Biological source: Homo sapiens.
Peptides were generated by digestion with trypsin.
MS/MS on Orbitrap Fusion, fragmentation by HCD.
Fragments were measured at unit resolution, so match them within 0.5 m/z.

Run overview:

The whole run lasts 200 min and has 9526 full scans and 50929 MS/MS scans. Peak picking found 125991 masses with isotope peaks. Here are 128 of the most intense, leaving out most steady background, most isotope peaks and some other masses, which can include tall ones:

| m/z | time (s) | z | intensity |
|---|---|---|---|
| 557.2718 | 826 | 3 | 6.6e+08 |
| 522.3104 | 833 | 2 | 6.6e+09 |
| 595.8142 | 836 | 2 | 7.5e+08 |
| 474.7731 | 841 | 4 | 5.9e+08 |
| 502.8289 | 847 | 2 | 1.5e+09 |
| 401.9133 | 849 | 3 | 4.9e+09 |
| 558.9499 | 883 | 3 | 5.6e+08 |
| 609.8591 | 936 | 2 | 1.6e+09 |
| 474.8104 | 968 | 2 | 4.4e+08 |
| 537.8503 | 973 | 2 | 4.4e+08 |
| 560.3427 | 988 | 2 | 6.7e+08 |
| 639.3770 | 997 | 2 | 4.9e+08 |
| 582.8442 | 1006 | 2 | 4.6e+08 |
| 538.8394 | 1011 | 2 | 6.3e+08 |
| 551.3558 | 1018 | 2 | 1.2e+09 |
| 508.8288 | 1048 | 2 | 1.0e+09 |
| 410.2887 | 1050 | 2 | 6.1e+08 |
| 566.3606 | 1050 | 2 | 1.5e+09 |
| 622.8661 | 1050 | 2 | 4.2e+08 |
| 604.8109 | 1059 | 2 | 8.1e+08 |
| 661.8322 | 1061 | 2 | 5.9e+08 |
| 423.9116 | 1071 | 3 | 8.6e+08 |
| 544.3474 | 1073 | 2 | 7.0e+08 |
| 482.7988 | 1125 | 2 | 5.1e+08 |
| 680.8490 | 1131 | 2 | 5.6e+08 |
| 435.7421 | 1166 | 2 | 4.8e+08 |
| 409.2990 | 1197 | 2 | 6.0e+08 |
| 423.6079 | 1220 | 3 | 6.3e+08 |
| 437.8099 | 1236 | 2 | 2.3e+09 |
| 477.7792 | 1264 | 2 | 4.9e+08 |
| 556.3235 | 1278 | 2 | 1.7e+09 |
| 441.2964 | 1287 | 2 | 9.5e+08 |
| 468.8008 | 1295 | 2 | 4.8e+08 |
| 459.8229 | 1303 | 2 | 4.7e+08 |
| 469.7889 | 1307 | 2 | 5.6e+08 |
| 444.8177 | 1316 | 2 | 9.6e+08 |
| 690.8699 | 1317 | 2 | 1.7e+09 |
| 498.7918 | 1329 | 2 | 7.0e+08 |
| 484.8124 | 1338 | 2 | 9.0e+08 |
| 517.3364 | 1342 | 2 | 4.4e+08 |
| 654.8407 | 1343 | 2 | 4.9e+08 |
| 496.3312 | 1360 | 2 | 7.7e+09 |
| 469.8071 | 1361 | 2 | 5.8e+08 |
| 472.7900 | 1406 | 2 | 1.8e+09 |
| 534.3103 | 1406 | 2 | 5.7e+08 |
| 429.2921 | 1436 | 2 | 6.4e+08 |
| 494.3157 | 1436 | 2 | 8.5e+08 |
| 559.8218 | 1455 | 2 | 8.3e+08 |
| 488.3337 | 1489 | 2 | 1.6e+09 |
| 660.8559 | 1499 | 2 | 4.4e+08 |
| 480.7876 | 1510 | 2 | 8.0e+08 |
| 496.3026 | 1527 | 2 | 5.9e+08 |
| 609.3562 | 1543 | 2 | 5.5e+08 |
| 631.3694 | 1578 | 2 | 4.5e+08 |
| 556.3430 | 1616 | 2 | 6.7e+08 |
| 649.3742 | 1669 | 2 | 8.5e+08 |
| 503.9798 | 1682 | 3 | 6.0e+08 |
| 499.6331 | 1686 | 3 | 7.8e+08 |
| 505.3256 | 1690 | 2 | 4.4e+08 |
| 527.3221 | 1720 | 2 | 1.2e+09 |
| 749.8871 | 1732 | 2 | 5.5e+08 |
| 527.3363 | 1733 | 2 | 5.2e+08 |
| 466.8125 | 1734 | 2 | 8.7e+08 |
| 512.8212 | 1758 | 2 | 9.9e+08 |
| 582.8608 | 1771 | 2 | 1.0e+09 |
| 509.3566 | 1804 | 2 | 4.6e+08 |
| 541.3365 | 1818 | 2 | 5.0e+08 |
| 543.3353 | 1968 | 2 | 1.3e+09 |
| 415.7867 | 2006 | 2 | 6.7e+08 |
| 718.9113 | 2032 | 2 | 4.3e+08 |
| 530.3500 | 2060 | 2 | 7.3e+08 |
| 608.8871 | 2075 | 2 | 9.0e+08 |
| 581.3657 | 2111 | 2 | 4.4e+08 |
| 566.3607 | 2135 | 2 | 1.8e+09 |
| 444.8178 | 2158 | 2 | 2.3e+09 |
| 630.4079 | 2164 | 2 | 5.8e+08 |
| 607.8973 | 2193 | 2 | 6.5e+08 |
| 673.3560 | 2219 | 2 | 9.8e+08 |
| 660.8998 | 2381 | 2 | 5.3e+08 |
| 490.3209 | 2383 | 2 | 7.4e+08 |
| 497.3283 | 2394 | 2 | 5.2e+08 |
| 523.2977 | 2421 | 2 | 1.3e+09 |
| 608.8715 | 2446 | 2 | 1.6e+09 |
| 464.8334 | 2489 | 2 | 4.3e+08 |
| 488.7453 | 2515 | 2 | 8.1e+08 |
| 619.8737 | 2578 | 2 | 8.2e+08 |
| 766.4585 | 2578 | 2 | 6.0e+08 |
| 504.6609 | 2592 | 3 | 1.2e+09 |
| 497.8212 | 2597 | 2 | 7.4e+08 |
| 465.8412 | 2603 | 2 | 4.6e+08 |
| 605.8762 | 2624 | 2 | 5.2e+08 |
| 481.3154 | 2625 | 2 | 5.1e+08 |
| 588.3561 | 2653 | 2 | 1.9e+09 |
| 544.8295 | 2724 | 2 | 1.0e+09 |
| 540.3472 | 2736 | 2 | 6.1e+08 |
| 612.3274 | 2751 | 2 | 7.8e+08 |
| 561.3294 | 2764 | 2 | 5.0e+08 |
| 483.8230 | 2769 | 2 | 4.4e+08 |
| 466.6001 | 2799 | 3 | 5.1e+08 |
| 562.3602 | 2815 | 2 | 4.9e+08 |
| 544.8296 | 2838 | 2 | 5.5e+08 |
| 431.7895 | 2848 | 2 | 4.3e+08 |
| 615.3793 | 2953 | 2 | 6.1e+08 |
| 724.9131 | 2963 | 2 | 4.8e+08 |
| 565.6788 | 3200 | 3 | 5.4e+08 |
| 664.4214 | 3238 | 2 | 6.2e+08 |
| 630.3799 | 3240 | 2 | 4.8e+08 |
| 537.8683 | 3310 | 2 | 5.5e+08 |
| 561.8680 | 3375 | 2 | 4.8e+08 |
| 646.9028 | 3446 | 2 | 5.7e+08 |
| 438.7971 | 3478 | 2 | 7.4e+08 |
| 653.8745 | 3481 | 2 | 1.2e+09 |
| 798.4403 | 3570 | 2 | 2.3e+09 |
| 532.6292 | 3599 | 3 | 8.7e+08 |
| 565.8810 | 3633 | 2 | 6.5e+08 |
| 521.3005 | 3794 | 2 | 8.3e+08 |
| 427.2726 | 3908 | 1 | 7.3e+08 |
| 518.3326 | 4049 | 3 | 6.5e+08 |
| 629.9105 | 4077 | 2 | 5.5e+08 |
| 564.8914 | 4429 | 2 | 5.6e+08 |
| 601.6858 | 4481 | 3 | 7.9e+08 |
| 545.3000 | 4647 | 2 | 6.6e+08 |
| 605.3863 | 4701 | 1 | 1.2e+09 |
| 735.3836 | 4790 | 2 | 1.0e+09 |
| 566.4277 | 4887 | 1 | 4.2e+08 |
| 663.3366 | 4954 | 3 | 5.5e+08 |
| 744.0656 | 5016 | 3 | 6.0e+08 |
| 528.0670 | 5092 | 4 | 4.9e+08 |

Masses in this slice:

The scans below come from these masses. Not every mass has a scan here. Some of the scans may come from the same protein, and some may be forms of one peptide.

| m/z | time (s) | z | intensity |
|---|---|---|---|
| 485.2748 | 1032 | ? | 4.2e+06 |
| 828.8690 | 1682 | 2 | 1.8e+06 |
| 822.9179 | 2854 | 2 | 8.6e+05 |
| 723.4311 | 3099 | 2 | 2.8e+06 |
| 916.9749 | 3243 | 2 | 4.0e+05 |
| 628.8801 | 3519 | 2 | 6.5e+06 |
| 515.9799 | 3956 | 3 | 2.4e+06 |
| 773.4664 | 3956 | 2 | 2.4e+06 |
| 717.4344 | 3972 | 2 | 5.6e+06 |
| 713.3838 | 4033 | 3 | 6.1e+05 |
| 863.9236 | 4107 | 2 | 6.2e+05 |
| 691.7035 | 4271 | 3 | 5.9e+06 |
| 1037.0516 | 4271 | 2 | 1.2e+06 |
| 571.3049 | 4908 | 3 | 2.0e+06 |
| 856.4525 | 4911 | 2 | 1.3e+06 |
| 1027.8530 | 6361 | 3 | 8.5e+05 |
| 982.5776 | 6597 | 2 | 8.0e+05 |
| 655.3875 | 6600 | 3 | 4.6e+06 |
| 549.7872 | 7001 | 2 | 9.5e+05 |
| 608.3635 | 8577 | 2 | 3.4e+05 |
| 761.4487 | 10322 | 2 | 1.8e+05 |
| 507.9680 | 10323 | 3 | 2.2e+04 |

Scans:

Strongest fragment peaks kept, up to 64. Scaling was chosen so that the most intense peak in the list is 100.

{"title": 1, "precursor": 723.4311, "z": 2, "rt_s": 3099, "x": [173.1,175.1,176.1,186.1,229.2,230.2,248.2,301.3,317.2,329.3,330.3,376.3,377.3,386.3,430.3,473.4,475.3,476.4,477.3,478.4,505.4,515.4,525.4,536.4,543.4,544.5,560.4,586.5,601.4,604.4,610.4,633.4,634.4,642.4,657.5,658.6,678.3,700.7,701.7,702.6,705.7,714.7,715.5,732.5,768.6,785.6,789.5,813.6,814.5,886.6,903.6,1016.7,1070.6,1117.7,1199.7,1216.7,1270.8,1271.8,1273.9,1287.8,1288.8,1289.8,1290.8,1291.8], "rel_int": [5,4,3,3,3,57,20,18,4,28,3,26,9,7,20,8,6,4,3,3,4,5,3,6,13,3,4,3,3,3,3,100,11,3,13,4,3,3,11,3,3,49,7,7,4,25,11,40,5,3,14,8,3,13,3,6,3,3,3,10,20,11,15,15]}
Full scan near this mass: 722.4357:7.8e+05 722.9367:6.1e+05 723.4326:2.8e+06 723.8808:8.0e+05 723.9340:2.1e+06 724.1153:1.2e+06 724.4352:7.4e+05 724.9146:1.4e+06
Best match: [TMT6plex]-VTLNGVPC[Carbamidomethyl]K[TMT6plex]
Assignment confidence: 99%
Protein: Plexin-B2 (PLXNB2, O15031)
Fragment matches: 633.4 [y3] | 714.7 [precursor-H2O^2+] | 813.6 [b6] | 329.3 [b1] | 376.3 [y1] | 785.6 [a6] | 430.3 [b2] | 301.3 [a1] | 903.6 [y6] | 1117.7 [y8] | 657.5 [b4] | 543.4 [b3] | 634.4 [y3 isotope] | 789.5 [y5] | 377.3 [y1 isotope] | 1016.7 [y7] | 732.5 [y4] | 536.4 [y2] | 814.5 [b6 isotope] | 515.4 [a3] | 658.6 [b4 isotope] | 544.5 [b3 isotope] | 525.4 [b3-H2O] | 886.6 [y6-NH3] | 1070.6 [b8]

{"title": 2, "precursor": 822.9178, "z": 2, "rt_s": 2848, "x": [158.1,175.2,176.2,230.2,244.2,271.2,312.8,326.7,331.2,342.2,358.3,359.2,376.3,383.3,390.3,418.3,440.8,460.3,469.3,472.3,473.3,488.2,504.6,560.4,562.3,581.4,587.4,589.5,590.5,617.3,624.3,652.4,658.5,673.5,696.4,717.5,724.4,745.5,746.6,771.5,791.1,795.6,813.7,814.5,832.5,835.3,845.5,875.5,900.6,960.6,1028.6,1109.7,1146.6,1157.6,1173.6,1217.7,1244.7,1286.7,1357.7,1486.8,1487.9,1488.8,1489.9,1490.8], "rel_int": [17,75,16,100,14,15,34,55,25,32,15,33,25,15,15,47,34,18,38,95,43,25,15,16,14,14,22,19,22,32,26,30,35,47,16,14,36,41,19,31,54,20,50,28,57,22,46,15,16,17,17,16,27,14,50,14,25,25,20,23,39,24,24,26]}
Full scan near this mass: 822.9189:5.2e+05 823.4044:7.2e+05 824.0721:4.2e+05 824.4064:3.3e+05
Best match: [TMT6plex]-EEEQSPEDALLR
Assignment confidence: 99%
Protein: SUN domain-containing ossification factor (SUCO, Q9UBS9)
Fragment matches: 472.3 [y4] | 175.2 [y1] | 832.5 [b5] | 1173.6 [b8] | 745.5 [b4] | 359.2 [b1] | 617.3 [b3] | 1286.7 [y11] | 488.2 [b2] | 1244.7 [b9] | 331.2 [a1] | 587.4 [y5] | 795.6 [y7-H2O] | 1357.7 [b10] | 589.5 [a3] | 746.6 [b4 isotope] | 460.3 [a2] | 158.1 [y1-NH3] | 1028.6 [y9] | 900.6 [y8] | 383.3 [y3-H2O] | 271.2 [y2-NH3] | 717.5 [a4] | 1157.6 [y10]

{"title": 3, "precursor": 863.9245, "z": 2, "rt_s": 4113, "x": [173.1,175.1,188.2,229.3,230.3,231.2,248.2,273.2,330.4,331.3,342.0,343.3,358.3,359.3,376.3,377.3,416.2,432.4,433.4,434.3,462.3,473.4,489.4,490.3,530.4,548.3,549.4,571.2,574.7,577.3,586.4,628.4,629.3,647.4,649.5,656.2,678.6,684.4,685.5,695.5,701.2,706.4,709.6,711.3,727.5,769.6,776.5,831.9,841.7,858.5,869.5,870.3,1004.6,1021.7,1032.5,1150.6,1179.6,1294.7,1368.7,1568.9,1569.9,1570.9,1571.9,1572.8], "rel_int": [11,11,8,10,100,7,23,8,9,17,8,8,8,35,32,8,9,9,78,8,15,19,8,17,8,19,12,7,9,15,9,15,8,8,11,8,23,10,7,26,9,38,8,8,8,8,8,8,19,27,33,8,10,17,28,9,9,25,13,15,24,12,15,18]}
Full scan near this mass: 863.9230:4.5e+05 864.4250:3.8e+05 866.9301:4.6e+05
Best match: [TMT6plex]-EMSEYYFDGK[TMT6plex]
Assignment confidence: 99%
Protein: All trans-polyprenyl-diphosphate synthase PDSS1 (PDSS1, Q5T2R2)
Fragment matches: 433.4 [y2] | 706.4 [b4] | 359.3 [b1] | 869.5 [b5] | 376.3 [y1] | 1032.5 [b6] | 858.5 [y5] | 695.5 [y4] | 1294.7 [b8] | 548.3 [y3] | 490.3 [b2] | 331.3 [a1] | 1021.7 [y6] | 577.3 [b3] | 462.3 [a2] | 1368.7 [y9] | 1004.6 [y6-NH3] | 1150.6 [y7] | 1179.6 [b7] | 358.3 [y1-H2O] | 434.3 [y2 isotope] | 377.3 [y1 isotope] | 530.4 [y3-H2O] | 870.3 [b5 isotope]

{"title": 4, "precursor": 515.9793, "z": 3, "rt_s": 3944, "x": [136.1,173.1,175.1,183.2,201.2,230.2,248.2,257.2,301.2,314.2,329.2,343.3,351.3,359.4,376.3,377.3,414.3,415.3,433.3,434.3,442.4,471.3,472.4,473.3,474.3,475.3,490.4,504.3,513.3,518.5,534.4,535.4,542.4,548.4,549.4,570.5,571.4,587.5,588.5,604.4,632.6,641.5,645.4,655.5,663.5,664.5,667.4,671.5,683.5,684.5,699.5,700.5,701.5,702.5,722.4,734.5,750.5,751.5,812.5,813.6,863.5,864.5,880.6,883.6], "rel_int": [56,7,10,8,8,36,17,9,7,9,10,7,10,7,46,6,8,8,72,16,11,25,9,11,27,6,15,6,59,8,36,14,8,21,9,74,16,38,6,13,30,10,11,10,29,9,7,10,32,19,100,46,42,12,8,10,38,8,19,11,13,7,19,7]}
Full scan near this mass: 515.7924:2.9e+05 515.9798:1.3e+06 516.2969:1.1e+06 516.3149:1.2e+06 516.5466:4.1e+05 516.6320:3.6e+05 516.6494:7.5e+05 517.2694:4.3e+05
Best match: [TMT6plex]-LAGVELAETGK[TMT6plex]
Assignment confidence: 99%
Protein: Protein C3orf33 (C3orf33, Q6P1S2)
Fragment matches: 699.5 [b5] | 570.5 [b4] | 433.3 [y2] | 376.3 [y1] | 700.5 [b5 isotope] | 534.4 [y3] | 663.5 [y4] | 471.3 [b3] | 548.4 [b9-H2O^2+] | 812.5 [b6] | 434.3 [y2 isotope] | 571.4 [b4 isotope] | 535.4 [y3 isotope] | 442.4 [b7^2+] | 645.4 [y4-H2O] | 813.6 [b6 isotope] | 734.5 [y5] | 664.5 [y4 isotope] | 472.4 [b3 isotope] | 542.4 [a4] | 414.3 [b2] | 343.3 [b1] | 883.6 [b7] | 377.3 [y1 isotope]

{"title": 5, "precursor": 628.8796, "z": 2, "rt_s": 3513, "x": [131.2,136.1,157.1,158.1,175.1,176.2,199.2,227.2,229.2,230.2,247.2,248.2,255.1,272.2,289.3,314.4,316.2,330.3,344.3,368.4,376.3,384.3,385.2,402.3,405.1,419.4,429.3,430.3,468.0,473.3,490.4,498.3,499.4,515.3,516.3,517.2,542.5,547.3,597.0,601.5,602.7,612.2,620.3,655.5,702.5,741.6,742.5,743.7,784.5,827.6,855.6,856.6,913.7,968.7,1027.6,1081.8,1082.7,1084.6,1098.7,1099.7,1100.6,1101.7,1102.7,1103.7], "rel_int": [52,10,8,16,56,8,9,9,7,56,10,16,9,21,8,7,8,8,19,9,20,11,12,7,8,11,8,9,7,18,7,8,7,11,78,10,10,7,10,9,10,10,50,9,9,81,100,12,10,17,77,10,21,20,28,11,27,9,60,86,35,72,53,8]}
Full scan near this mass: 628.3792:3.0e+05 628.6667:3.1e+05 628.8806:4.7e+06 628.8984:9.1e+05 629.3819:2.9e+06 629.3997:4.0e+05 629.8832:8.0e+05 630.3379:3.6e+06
Best match: [TMT6plex]-NGDILLLNR
Assignment confidence: 99%
Protein: DNA-directed RNA polymerase I subunit RPA1 (POLR1A, O95602)
Fragment matches: 742.5 [b5] | 741.6 [y6] | 516.3 [b3] | 855.6 [b6] | 175.1 [y1] | 620.3 [precursor-H2O^2+] | 1082.7 [b8] | 272.2 [y2-NH3] | 913.7 [y8] | 968.7 [b7] | 344.3 [b1] | 827.6 [a6] | 158.1 [y1-NH3] | 385.2 [y3-NH3] | 515.3 [y4] | 384.3 [b2-NH3 or y3-H2O] | 856.6 [y7] | 517.2 [b3 isotope] | 601.5 [a4] | 316.2 [a1] | 289.3 [y2] | 157.1 [y1-H2O] | 402.3 [y3]

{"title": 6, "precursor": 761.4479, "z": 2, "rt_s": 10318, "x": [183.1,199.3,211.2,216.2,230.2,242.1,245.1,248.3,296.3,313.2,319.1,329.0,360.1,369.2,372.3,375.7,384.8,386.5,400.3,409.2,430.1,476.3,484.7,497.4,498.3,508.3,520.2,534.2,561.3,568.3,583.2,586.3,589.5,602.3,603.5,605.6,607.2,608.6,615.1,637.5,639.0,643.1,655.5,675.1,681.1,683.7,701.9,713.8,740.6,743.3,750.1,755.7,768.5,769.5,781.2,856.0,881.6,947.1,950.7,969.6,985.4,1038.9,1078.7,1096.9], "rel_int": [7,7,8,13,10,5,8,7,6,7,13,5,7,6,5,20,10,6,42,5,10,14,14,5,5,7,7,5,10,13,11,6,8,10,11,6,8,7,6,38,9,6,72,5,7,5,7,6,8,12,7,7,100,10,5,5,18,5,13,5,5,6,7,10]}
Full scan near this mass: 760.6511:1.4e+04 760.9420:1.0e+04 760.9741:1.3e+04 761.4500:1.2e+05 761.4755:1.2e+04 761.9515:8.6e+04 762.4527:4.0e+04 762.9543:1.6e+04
Best match: [TMT6plex]-AVPASLISQLFF
Assignment confidence: 99%
Protein: Nuclear receptor subfamily 2 group F member 6 (NR2F6, P10588)
Fragment matches: 768.5 [b6] | 655.5 [b5] | 400.3 [b2] | 637.5 [b5-H2O] | 881.6 [b7] | 950.7 [b8-H2O] | 568.3 [b4] | 769.5 [b6 isotope] | 740.6 [a6] | 313.2 [y2] | 1078.7 [b9-H2O] | 497.4 [b3] | 409.2 [y3-NH3] | 372.3 [a2]

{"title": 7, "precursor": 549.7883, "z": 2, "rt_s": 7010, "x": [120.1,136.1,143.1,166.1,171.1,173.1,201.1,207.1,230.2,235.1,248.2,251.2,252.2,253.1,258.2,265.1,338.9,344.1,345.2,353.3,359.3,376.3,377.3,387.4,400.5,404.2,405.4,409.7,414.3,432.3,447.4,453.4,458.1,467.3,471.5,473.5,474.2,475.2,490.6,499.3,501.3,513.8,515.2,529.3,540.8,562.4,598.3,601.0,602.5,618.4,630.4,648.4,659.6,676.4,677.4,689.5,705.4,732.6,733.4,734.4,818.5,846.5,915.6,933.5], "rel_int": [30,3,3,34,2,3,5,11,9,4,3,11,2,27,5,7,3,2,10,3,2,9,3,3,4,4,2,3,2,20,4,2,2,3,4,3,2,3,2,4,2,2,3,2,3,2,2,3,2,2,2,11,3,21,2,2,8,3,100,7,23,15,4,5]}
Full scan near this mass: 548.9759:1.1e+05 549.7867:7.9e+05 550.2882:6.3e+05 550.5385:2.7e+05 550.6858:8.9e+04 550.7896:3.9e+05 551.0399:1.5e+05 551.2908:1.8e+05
Best match: [TMT6plex]-DSPFGLSF
Assignment confidence: 99%
Protein: DNA repair protein XRCC1 (XRCC1, P18887)
Fragment matches: 733.4 [b5] | 166.1 [y1] | 120.1 [immonium F] | 253.1 [y2] | 818.5 [a6] | 676.4 [b4] | 432.3 [b2] | 846.5 [b6] | 648.4 [a4] | 345.2 [b1] | 705.4 [a5] | 734.4 [b5 isotope] | 933.5 [b7] | 235.1 [y2-H2O] | 915.6 [b7-H2O] | 404.2 [a2] | 529.3 [b3] | 677.4 [b4 isotope] | 501.3 [a3] | 414.3 [b2-H2O]

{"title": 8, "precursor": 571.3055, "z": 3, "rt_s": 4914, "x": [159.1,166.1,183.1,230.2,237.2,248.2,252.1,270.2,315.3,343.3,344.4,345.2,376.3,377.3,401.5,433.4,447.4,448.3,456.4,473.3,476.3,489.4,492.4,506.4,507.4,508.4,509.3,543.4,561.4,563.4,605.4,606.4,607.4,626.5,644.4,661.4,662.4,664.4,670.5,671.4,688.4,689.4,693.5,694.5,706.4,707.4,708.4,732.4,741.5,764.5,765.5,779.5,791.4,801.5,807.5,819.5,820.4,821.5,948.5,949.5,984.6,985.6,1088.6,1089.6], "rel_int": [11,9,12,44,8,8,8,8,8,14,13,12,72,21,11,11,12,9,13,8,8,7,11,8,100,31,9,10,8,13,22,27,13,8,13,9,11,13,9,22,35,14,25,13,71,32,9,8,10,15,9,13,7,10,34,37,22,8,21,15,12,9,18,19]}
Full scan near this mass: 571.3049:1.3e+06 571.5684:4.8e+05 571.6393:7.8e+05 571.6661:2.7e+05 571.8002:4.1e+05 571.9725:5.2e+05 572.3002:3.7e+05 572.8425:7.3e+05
Best match: [TMT6plex]-DMETIEASVMK[TMT6plex]
Assignment confidence: 99%
Protein: Pyruvate dehydrogenase E1 component subunit beta, mitochondrial (PDHB, P11177)
Fragment matches: 507.4 [y2] | 376.3 [y1] | 706.4 [b4] | 819.5 [b5] | 688.4 [b4-H2O] | 707.4 [b4 isotope] | 508.4 [y2 isotope] | 606.4 [y3] | 693.5 [y4] | 820.4 [b5 isotope] | 605.4 [b3] | 948.5 [b6] | 377.3 [y1 isotope] | 1089.6 [y8-H2O] | 1088.6 [b8-H2O] | 949.5 [b6 isotope] | 764.5 [y5] | 689.4 [b4-H2O isotope] | 694.5 [y4 isotope] | 607.4 [y3 isotope] | 447.4 [y6^2+] | 401.5 [b5-H2O^2+] | 801.5 [b5-H2O] | 765.5 [y5 isotope] | 476.3 [b2] | 489.4 [y2-H2O] | 791.4 [a5]

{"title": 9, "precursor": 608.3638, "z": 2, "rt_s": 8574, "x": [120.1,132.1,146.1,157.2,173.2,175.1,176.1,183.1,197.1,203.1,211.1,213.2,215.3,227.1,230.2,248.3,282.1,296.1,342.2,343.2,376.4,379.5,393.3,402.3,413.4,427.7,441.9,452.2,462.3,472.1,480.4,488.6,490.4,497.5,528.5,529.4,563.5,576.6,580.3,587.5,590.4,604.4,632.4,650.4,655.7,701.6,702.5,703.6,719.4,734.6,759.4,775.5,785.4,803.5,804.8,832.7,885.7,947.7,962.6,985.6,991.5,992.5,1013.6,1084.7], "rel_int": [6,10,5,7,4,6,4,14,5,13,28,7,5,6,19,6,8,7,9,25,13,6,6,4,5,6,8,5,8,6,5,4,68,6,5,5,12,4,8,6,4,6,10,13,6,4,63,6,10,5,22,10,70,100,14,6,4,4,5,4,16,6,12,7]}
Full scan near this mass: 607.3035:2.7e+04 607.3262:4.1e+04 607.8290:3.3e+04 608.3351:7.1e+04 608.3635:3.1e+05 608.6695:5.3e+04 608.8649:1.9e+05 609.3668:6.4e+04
Best match: [TMT6plex]-LFPDTPLAL
Assignment confidence: 99%
Protein: Interleukin enhancer-binding factor 3 (ILF3, Q12906)
Fragment matches: 803.5 [b5] | 785.4 [b5-H2O] | 490.4 [b2] | 702.5 [b4] | 343.2 [b1] | 203.1 [y2] | 1013.6 [b7] | 775.5 [a5] | 132.1 [y1] | 462.3 [a2] | 1084.7 [b8] | 703.6 [b4 isotope] | 120.1 [immonium F] | 587.5 [b3] | 413.4 [y4] | 985.6 [a7]

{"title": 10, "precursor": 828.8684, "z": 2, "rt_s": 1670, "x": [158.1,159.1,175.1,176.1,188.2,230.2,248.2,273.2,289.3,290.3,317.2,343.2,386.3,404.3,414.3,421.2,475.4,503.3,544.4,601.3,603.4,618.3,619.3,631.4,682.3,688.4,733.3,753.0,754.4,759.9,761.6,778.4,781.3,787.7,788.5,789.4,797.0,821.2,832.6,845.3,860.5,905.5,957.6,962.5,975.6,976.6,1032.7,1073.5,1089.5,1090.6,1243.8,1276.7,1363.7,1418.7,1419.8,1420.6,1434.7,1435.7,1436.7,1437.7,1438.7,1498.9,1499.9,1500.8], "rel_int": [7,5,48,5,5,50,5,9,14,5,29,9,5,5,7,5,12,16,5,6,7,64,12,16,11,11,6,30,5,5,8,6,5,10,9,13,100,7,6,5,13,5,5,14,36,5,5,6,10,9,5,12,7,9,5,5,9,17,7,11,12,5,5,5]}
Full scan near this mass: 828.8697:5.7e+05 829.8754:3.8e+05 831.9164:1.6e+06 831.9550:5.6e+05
Best match: [TMT6plex]-SWQGTADGGM[Oxidation]MDR
Assignment confidence: 95%
Protein: Scaffold attachment factor B1 (SAFB, Q15424)
Fragment matches: 175.1 [y1] | 975.6 [b7] | 317.2 [b1] | 631.4 [b3] | 503.3 [b2] | 289.3 [a1] | 789.4 [b5] | 860.5 [b6] | 475.4 [a2] | 682.3 [y6] | 688.4 [b4] | 1089.5 [b9] | 273.2 [y2-NH3] | 1090.6 [b9 isotope] | 761.6 [a5] | 603.4 [a3] | 158.1 [y1-NH3] | 832.6 [a6] | 1032.7 [b8] | 404.3 [y3-NH3] | 976.6 [b7 isotope] | 421.2 [y3] | 957.6 [b7-H2O]

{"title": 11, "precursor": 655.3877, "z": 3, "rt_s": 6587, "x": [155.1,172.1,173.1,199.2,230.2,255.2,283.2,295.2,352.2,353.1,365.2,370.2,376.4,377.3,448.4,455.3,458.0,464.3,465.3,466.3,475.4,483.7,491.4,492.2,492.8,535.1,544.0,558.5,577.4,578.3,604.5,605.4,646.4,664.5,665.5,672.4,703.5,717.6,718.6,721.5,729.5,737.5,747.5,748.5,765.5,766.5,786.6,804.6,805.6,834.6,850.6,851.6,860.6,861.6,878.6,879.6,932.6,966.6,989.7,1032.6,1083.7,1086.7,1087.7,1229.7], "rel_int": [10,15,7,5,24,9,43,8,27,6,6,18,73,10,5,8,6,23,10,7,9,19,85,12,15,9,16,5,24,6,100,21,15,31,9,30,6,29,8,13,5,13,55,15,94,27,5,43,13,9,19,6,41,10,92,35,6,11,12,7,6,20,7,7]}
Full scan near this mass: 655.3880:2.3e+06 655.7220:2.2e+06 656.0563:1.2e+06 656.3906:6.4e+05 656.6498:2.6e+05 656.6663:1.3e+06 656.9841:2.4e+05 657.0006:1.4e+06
Best match: [TMT6plex]-SFLSTLPGQSLIDK[TMT6plex]
Assignment confidence: 99%
Protein: DNA-directed RNA polymerase I subunit RPA1 (POLR1A, O95602)
Fragment matches: 604.5 [y3] | 765.5 [b5] | 878.6 [b6] | 491.4 [y2] | 376.4 [y1] | 747.5 [b5-H2O] | 804.6 [y5] | 860.6 [b6-H2O] | 879.6 [b6 isotope] | 664.5 [b4] | 717.6 [y4] | 766.5 [b5 isotope] | 577.4 [b3] | 464.3 [b2] | 605.4 [y3 isotope] | 1086.7 [y8] | 850.6 [a6] | 544.0 [y8^2+] | 646.4 [b4-H2O] | 748.5 [b5-H2O isotope] | 805.6 [y5 isotope] | 737.5 [b12^2+ or a5] | 492.2 [y2 isotope] | 989.7 [y7] | 465.3 [b2 isotope] | 377.3 [y1 isotope] | 861.6 [b6-H2O isotope] | 665.5 [b4 isotope] | 718.6 [y4 isotope] | 1087.7 [y8 isotope] | 1032.6 [b8] | 1229.7 [b10-H2O] | 932.6 [y6] | 578.3 [b3 isotope]

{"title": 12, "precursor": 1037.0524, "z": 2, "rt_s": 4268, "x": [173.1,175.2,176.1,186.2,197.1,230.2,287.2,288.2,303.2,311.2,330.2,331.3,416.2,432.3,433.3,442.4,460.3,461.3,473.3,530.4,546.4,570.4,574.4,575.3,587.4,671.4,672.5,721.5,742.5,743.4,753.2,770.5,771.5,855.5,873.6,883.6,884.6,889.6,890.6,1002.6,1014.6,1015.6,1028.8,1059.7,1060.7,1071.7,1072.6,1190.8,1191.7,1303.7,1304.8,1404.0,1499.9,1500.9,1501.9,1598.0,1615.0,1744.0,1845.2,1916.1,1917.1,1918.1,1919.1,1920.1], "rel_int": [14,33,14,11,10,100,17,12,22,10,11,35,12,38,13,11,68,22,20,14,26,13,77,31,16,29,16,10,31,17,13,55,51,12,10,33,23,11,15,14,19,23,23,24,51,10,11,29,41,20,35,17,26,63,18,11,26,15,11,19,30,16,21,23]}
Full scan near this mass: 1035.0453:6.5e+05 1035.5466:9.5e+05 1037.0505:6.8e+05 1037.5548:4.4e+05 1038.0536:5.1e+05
Best match: [TMT6plex]-TENPVIMGLSSQNGQLR
Assignment confidence: 99%
Protein: Probable ATP-dependent RNA helicase DDX6 (DDX6, P26196)
Fragment matches: 574.4 [b3] | 460.3 [b2] | 770.5 [b5] | 432.3 [a2] | 331.3 [b1] | 175.2 [y1] | 883.6 [b6] | 575.3 [b3 isotope] | 742.5 [a5] | 671.4 [b4] | 1190.8 [y11] | 546.4 [a3] | 1499.9 [y14] | 1059.7 [y10] | 884.6 [b6 isotope] | 461.3 [b2 isotope] | 303.2 [a1] | 473.3 [y4] | 1303.7 [y12] | 1014.6 [b7] | 672.5 [b4 isotope] | 587.4 [y5] | 1002.6 [y9] | 530.4 [y10^2+] | 570.4 [y5-NH3] | 416.2 [y3] | 855.5 [a6] | 889.6 [y8] | 442.4 [b2-H2O] | 1071.7 [b8]

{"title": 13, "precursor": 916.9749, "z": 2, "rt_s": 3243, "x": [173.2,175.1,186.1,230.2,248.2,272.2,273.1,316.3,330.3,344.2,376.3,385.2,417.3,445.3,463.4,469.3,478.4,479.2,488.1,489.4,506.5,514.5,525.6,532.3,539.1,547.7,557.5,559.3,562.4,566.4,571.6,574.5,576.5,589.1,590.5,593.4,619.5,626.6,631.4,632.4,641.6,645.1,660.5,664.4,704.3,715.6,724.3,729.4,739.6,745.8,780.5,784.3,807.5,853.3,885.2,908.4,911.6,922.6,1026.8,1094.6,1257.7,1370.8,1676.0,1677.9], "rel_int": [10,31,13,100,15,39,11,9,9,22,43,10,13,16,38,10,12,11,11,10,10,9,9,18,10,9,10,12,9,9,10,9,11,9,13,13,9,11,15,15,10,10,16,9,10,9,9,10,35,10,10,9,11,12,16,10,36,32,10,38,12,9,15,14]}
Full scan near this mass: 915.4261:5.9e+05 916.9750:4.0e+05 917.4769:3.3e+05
Best match: [TMT6plex]-NTSQFDGDYISK[TMT6plex]
Assignment confidence: 99%
Protein: SUN domain-containing ossification factor (SUCO, Q9UBS9)
Fragment matches: 376.3 [y1] | 463.4 [y2] | 1094.6 [b8] | 911.6 [y6] | 739.6 [y4] | 922.6 [b6] | 344.2 [b1] | 532.3 [b3] | 660.5 [b4] | 445.3 [b2] | 632.4 [a4] | 417.3 [a2] | 1257.7 [b9] | 576.5 [y3] | 807.5 [b5] | 908.4 [precursor-H2O^2+] | 745.8 [y11^2+] | 316.3 [a1] | 1370.8 [b10 or y10-H2O]

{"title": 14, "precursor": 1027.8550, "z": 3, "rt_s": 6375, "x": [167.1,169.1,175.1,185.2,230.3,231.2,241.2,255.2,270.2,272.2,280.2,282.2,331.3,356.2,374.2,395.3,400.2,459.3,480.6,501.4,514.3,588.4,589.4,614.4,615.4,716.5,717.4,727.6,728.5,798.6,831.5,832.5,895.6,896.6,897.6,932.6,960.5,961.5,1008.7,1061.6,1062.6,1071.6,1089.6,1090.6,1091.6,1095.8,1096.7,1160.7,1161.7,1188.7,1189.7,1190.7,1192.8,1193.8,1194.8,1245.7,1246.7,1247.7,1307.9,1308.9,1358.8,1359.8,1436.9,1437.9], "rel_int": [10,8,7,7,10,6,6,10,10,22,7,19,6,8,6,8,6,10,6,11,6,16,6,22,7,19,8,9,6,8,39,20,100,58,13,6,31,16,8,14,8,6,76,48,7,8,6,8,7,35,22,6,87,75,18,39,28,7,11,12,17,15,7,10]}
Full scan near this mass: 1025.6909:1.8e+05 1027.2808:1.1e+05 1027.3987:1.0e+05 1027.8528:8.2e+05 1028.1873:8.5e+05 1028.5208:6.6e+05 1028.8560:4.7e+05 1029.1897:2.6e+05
Best match: [TMT6plex]-TQEQDEEVGLGTEEDPSLPALLTQPR
Assignment confidence: 99%
Protein: DNA-directed RNA polymerase I subunit RPA1 (POLR1A, O95602)
Fragment matches: 895.6 [y8] | 1192.8 [y11] | 1089.6 [b7] | 1193.8 [y11 isotope] | 896.6 [y8 isotope] | 1090.6 [b7 isotope] | 831.5 [b5] | 1245.7 [b9] | 1188.7 [b8] | 960.5 [b6] | 1246.7 [b9 isotope] | 614.4 [y5] | 272.2 [y2] | 1189.7 [b8 isotope] | 832.5 [b5 isotope] | 716.5 [b4] | 1358.8 [b10] | 588.4 [b3] | 961.5 [b6 isotope] | 1359.8 [b10 isotope] | 1061.6 [y20^2+ or a7] | 1307.9 [y12] | 501.4 [y4] | 459.3 [b2] | 255.2 [y2-NH3] | 230.3 [b2^2+] | 727.6 [y6] | 1095.8 [y10] | 1160.7 [a8] | 717.4 [b4 isotope] | 798.6 [y7] | 1008.7 [y9] | 175.1 [y1] | 615.4 [y5 isotope] | 1436.9 [y13] | 1071.6 [b7-H2O] | 932.6 [a6] | 1096.7 [y10 isotope] | 400.2 [y3] | 589.4 [b3 isotope] | 331.3 [b1]

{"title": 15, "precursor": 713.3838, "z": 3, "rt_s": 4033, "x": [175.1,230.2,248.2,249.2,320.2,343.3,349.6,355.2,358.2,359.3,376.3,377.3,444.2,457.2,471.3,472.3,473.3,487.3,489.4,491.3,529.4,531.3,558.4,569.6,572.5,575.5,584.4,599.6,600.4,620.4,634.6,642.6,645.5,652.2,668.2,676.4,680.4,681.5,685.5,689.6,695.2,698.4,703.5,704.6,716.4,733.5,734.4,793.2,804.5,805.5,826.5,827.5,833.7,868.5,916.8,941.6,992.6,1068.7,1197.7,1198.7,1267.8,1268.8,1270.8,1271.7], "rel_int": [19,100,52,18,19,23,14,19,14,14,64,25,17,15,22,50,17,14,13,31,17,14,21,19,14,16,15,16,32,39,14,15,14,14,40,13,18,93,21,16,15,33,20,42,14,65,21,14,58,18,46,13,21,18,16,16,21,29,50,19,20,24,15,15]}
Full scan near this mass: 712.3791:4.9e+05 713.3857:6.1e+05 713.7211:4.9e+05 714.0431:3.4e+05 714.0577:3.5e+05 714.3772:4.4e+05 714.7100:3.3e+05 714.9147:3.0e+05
Best match: [TMT6plex]-ELPEQLQ[Deamidated]EHAIEDK[TMT6plex]
Assignment confidence: 85%
Lower-ranked matches: [TMT6plex]-ELPEQ[Deamidated]LQEHAIEDK[TMT6plex], 10%
Protein: Scaffold attachment factor B1 (SAFB, Q15424)
Fragment matches (top candidate): 733.5 [y4] | 376.3 [y1] | 804.5 [y5] | 472.3 [b2] | 1197.7 [b8] | 826.5 [b5] | 668.2 [b9^2+] | 620.4 [y3] | 698.4 [b4] | 600.4 [y8^2+] | 491.3 [y2] | 1068.7 [b7] | 471.3 [y6^2+] | 734.4 [y4 isotope] | 703.5 [b10^2+] | 1198.7 [b8 isotope] | 805.5 [y5 isotope] | 680.4 [b4-H2O] | 599.6 [b8^2+] | 941.6 [y6] | 716.4 [y4-NH3] | 827.5 [b5 isotope]

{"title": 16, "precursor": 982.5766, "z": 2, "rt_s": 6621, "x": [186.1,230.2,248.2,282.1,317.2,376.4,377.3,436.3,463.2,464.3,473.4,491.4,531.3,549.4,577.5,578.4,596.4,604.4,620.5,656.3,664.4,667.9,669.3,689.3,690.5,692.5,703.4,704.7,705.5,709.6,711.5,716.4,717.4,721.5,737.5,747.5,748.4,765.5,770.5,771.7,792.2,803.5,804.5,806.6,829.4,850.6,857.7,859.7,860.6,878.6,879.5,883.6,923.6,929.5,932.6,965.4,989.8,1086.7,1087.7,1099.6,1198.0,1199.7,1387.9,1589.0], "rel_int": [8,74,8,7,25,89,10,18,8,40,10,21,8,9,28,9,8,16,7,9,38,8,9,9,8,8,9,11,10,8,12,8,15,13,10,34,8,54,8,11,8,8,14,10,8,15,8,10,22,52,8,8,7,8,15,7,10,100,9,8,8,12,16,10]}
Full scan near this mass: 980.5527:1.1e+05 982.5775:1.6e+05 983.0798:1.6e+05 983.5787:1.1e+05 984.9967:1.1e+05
Same neutral mass as scan 11, in a different charge state. The peaks in common include scan 11's b6, y1, y2, y3, y4, y5, y6 and y8.
Best match: [TMT6plex]-SFLSTLPGQSLIDK[TMT6plex]
Assignment confidence: 99%
Protein: DNA-directed RNA polymerase I subunit RPA1 (POLR1A, O95602)
Fragment matches: 1086.7 [y8] | 376.4 [y1] | 765.5 [b5] | 878.6 [b6] | 464.3 [b2] | 664.4 [b4] | 747.5 [b5-H2O] | 577.5 [b3] | 317.2 [b1] | 860.6 [b6-H2O] | 491.4 [y2] | 436.3 [a2] | 1387.9 [y11] | 604.4 [y3] | 932.6 [y6] | 850.6 [a6] | 717.4 [y4] | 804.5 [y5] | 1199.7 [y9] | 473.4 [y2-H2O] | 1589.0 [b13] | 737.5 [a5] | 377.3 [y1 isotope] | 549.4 [a3] | 1087.7 [y8 isotope] | 578.4 [b3 isotope] | 879.5 [b6 isotope] | 748.4 [b5-H2O isotope]

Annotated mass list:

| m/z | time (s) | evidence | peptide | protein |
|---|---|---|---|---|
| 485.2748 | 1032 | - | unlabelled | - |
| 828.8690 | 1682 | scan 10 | [TMT6plex]-SWQGTADGGM[Oxidation]MDR | SAFB |
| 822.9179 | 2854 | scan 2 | [TMT6plex]-EEEQSPEDALLR | SUCO |
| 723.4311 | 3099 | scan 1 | [TMT6plex]-VTLNGVPC[Carbamidomethyl]K[TMT6plex] | PLXNB2 |
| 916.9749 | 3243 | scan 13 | [TMT6plex]-NTSQFDGDYISK[TMT6plex] | SUCO |
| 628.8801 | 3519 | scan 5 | [TMT6plex]-NGDILLLNR | POLR1A |
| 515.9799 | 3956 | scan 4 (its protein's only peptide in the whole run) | [TMT6plex]-LAGVELAETGK[TMT6plex] | C3orf33 (rests on one peptide) |
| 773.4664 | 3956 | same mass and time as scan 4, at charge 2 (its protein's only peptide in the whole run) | [TMT6plex]-LAGVELAETGK[TMT6plex] | C3orf33 (rests on one peptide) |
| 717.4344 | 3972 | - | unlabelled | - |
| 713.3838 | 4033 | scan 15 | [TMT6plex]-ELPEQLQ[Deamidated]EHAIEDK[TMT6plex] (site uncertain) | SAFB |
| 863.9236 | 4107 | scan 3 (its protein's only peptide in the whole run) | [TMT6plex]-EMSEYYFDGK[TMT6plex] | PDSS1 (rests on one peptide) |
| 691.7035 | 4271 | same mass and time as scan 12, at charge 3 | [TMT6plex]-TENPVIMGLSSQNGQLR | DDX6 |
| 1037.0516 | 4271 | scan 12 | [TMT6plex]-TENPVIMGLSSQNGQLR | DDX6 |
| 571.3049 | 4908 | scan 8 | [TMT6plex]-DMETIEASVMK[TMT6plex] | PDHB |
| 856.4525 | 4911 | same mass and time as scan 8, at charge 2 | [TMT6plex]-DMETIEASVMK[TMT6plex] | PDHB |
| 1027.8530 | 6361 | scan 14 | [TMT6plex]-TQEQDEEVGLGTEEDPSLPALLTQPR | POLR1A |
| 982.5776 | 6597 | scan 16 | [TMT6plex]-SFLSTLPGQSLIDK[TMT6plex] | POLR1A |
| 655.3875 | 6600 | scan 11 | [TMT6plex]-SFLSTLPGQSLIDK[TMT6plex] | POLR1A |
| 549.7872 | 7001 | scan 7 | [TMT6plex]-DSPFGLSF | XRCC1 |
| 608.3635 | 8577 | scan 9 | [TMT6plex]-LFPDTPLAL | ILF3 |
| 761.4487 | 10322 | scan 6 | [TMT6plex]-AVPASLISQLFF | NR2F6 |
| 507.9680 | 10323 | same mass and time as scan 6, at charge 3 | [TMT6plex]-AVPASLISQLFF | NR2F6 |

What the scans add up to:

- Scans 2 and 13: 2 peptides of SUN domain-containing ossification factor (SUCO, Q9UBS9). These scans cover residues 867-878 and 1035-1046 of its 1254 residues.
- Scans 5, 11, 14 and 16: 3 peptides of DNA-directed RNA polymerase I subunit RPA1 (POLR1A, O95602). These scans cover residues 373-386, 544-552 and 1459-1484 of its 1720 residues.
- Scans 10 and 15: 2 peptides of Scaffold attachment factor B1 (SAFB, Q15424). These scans cover residues 173-186 and 832-844 of its 915 residues.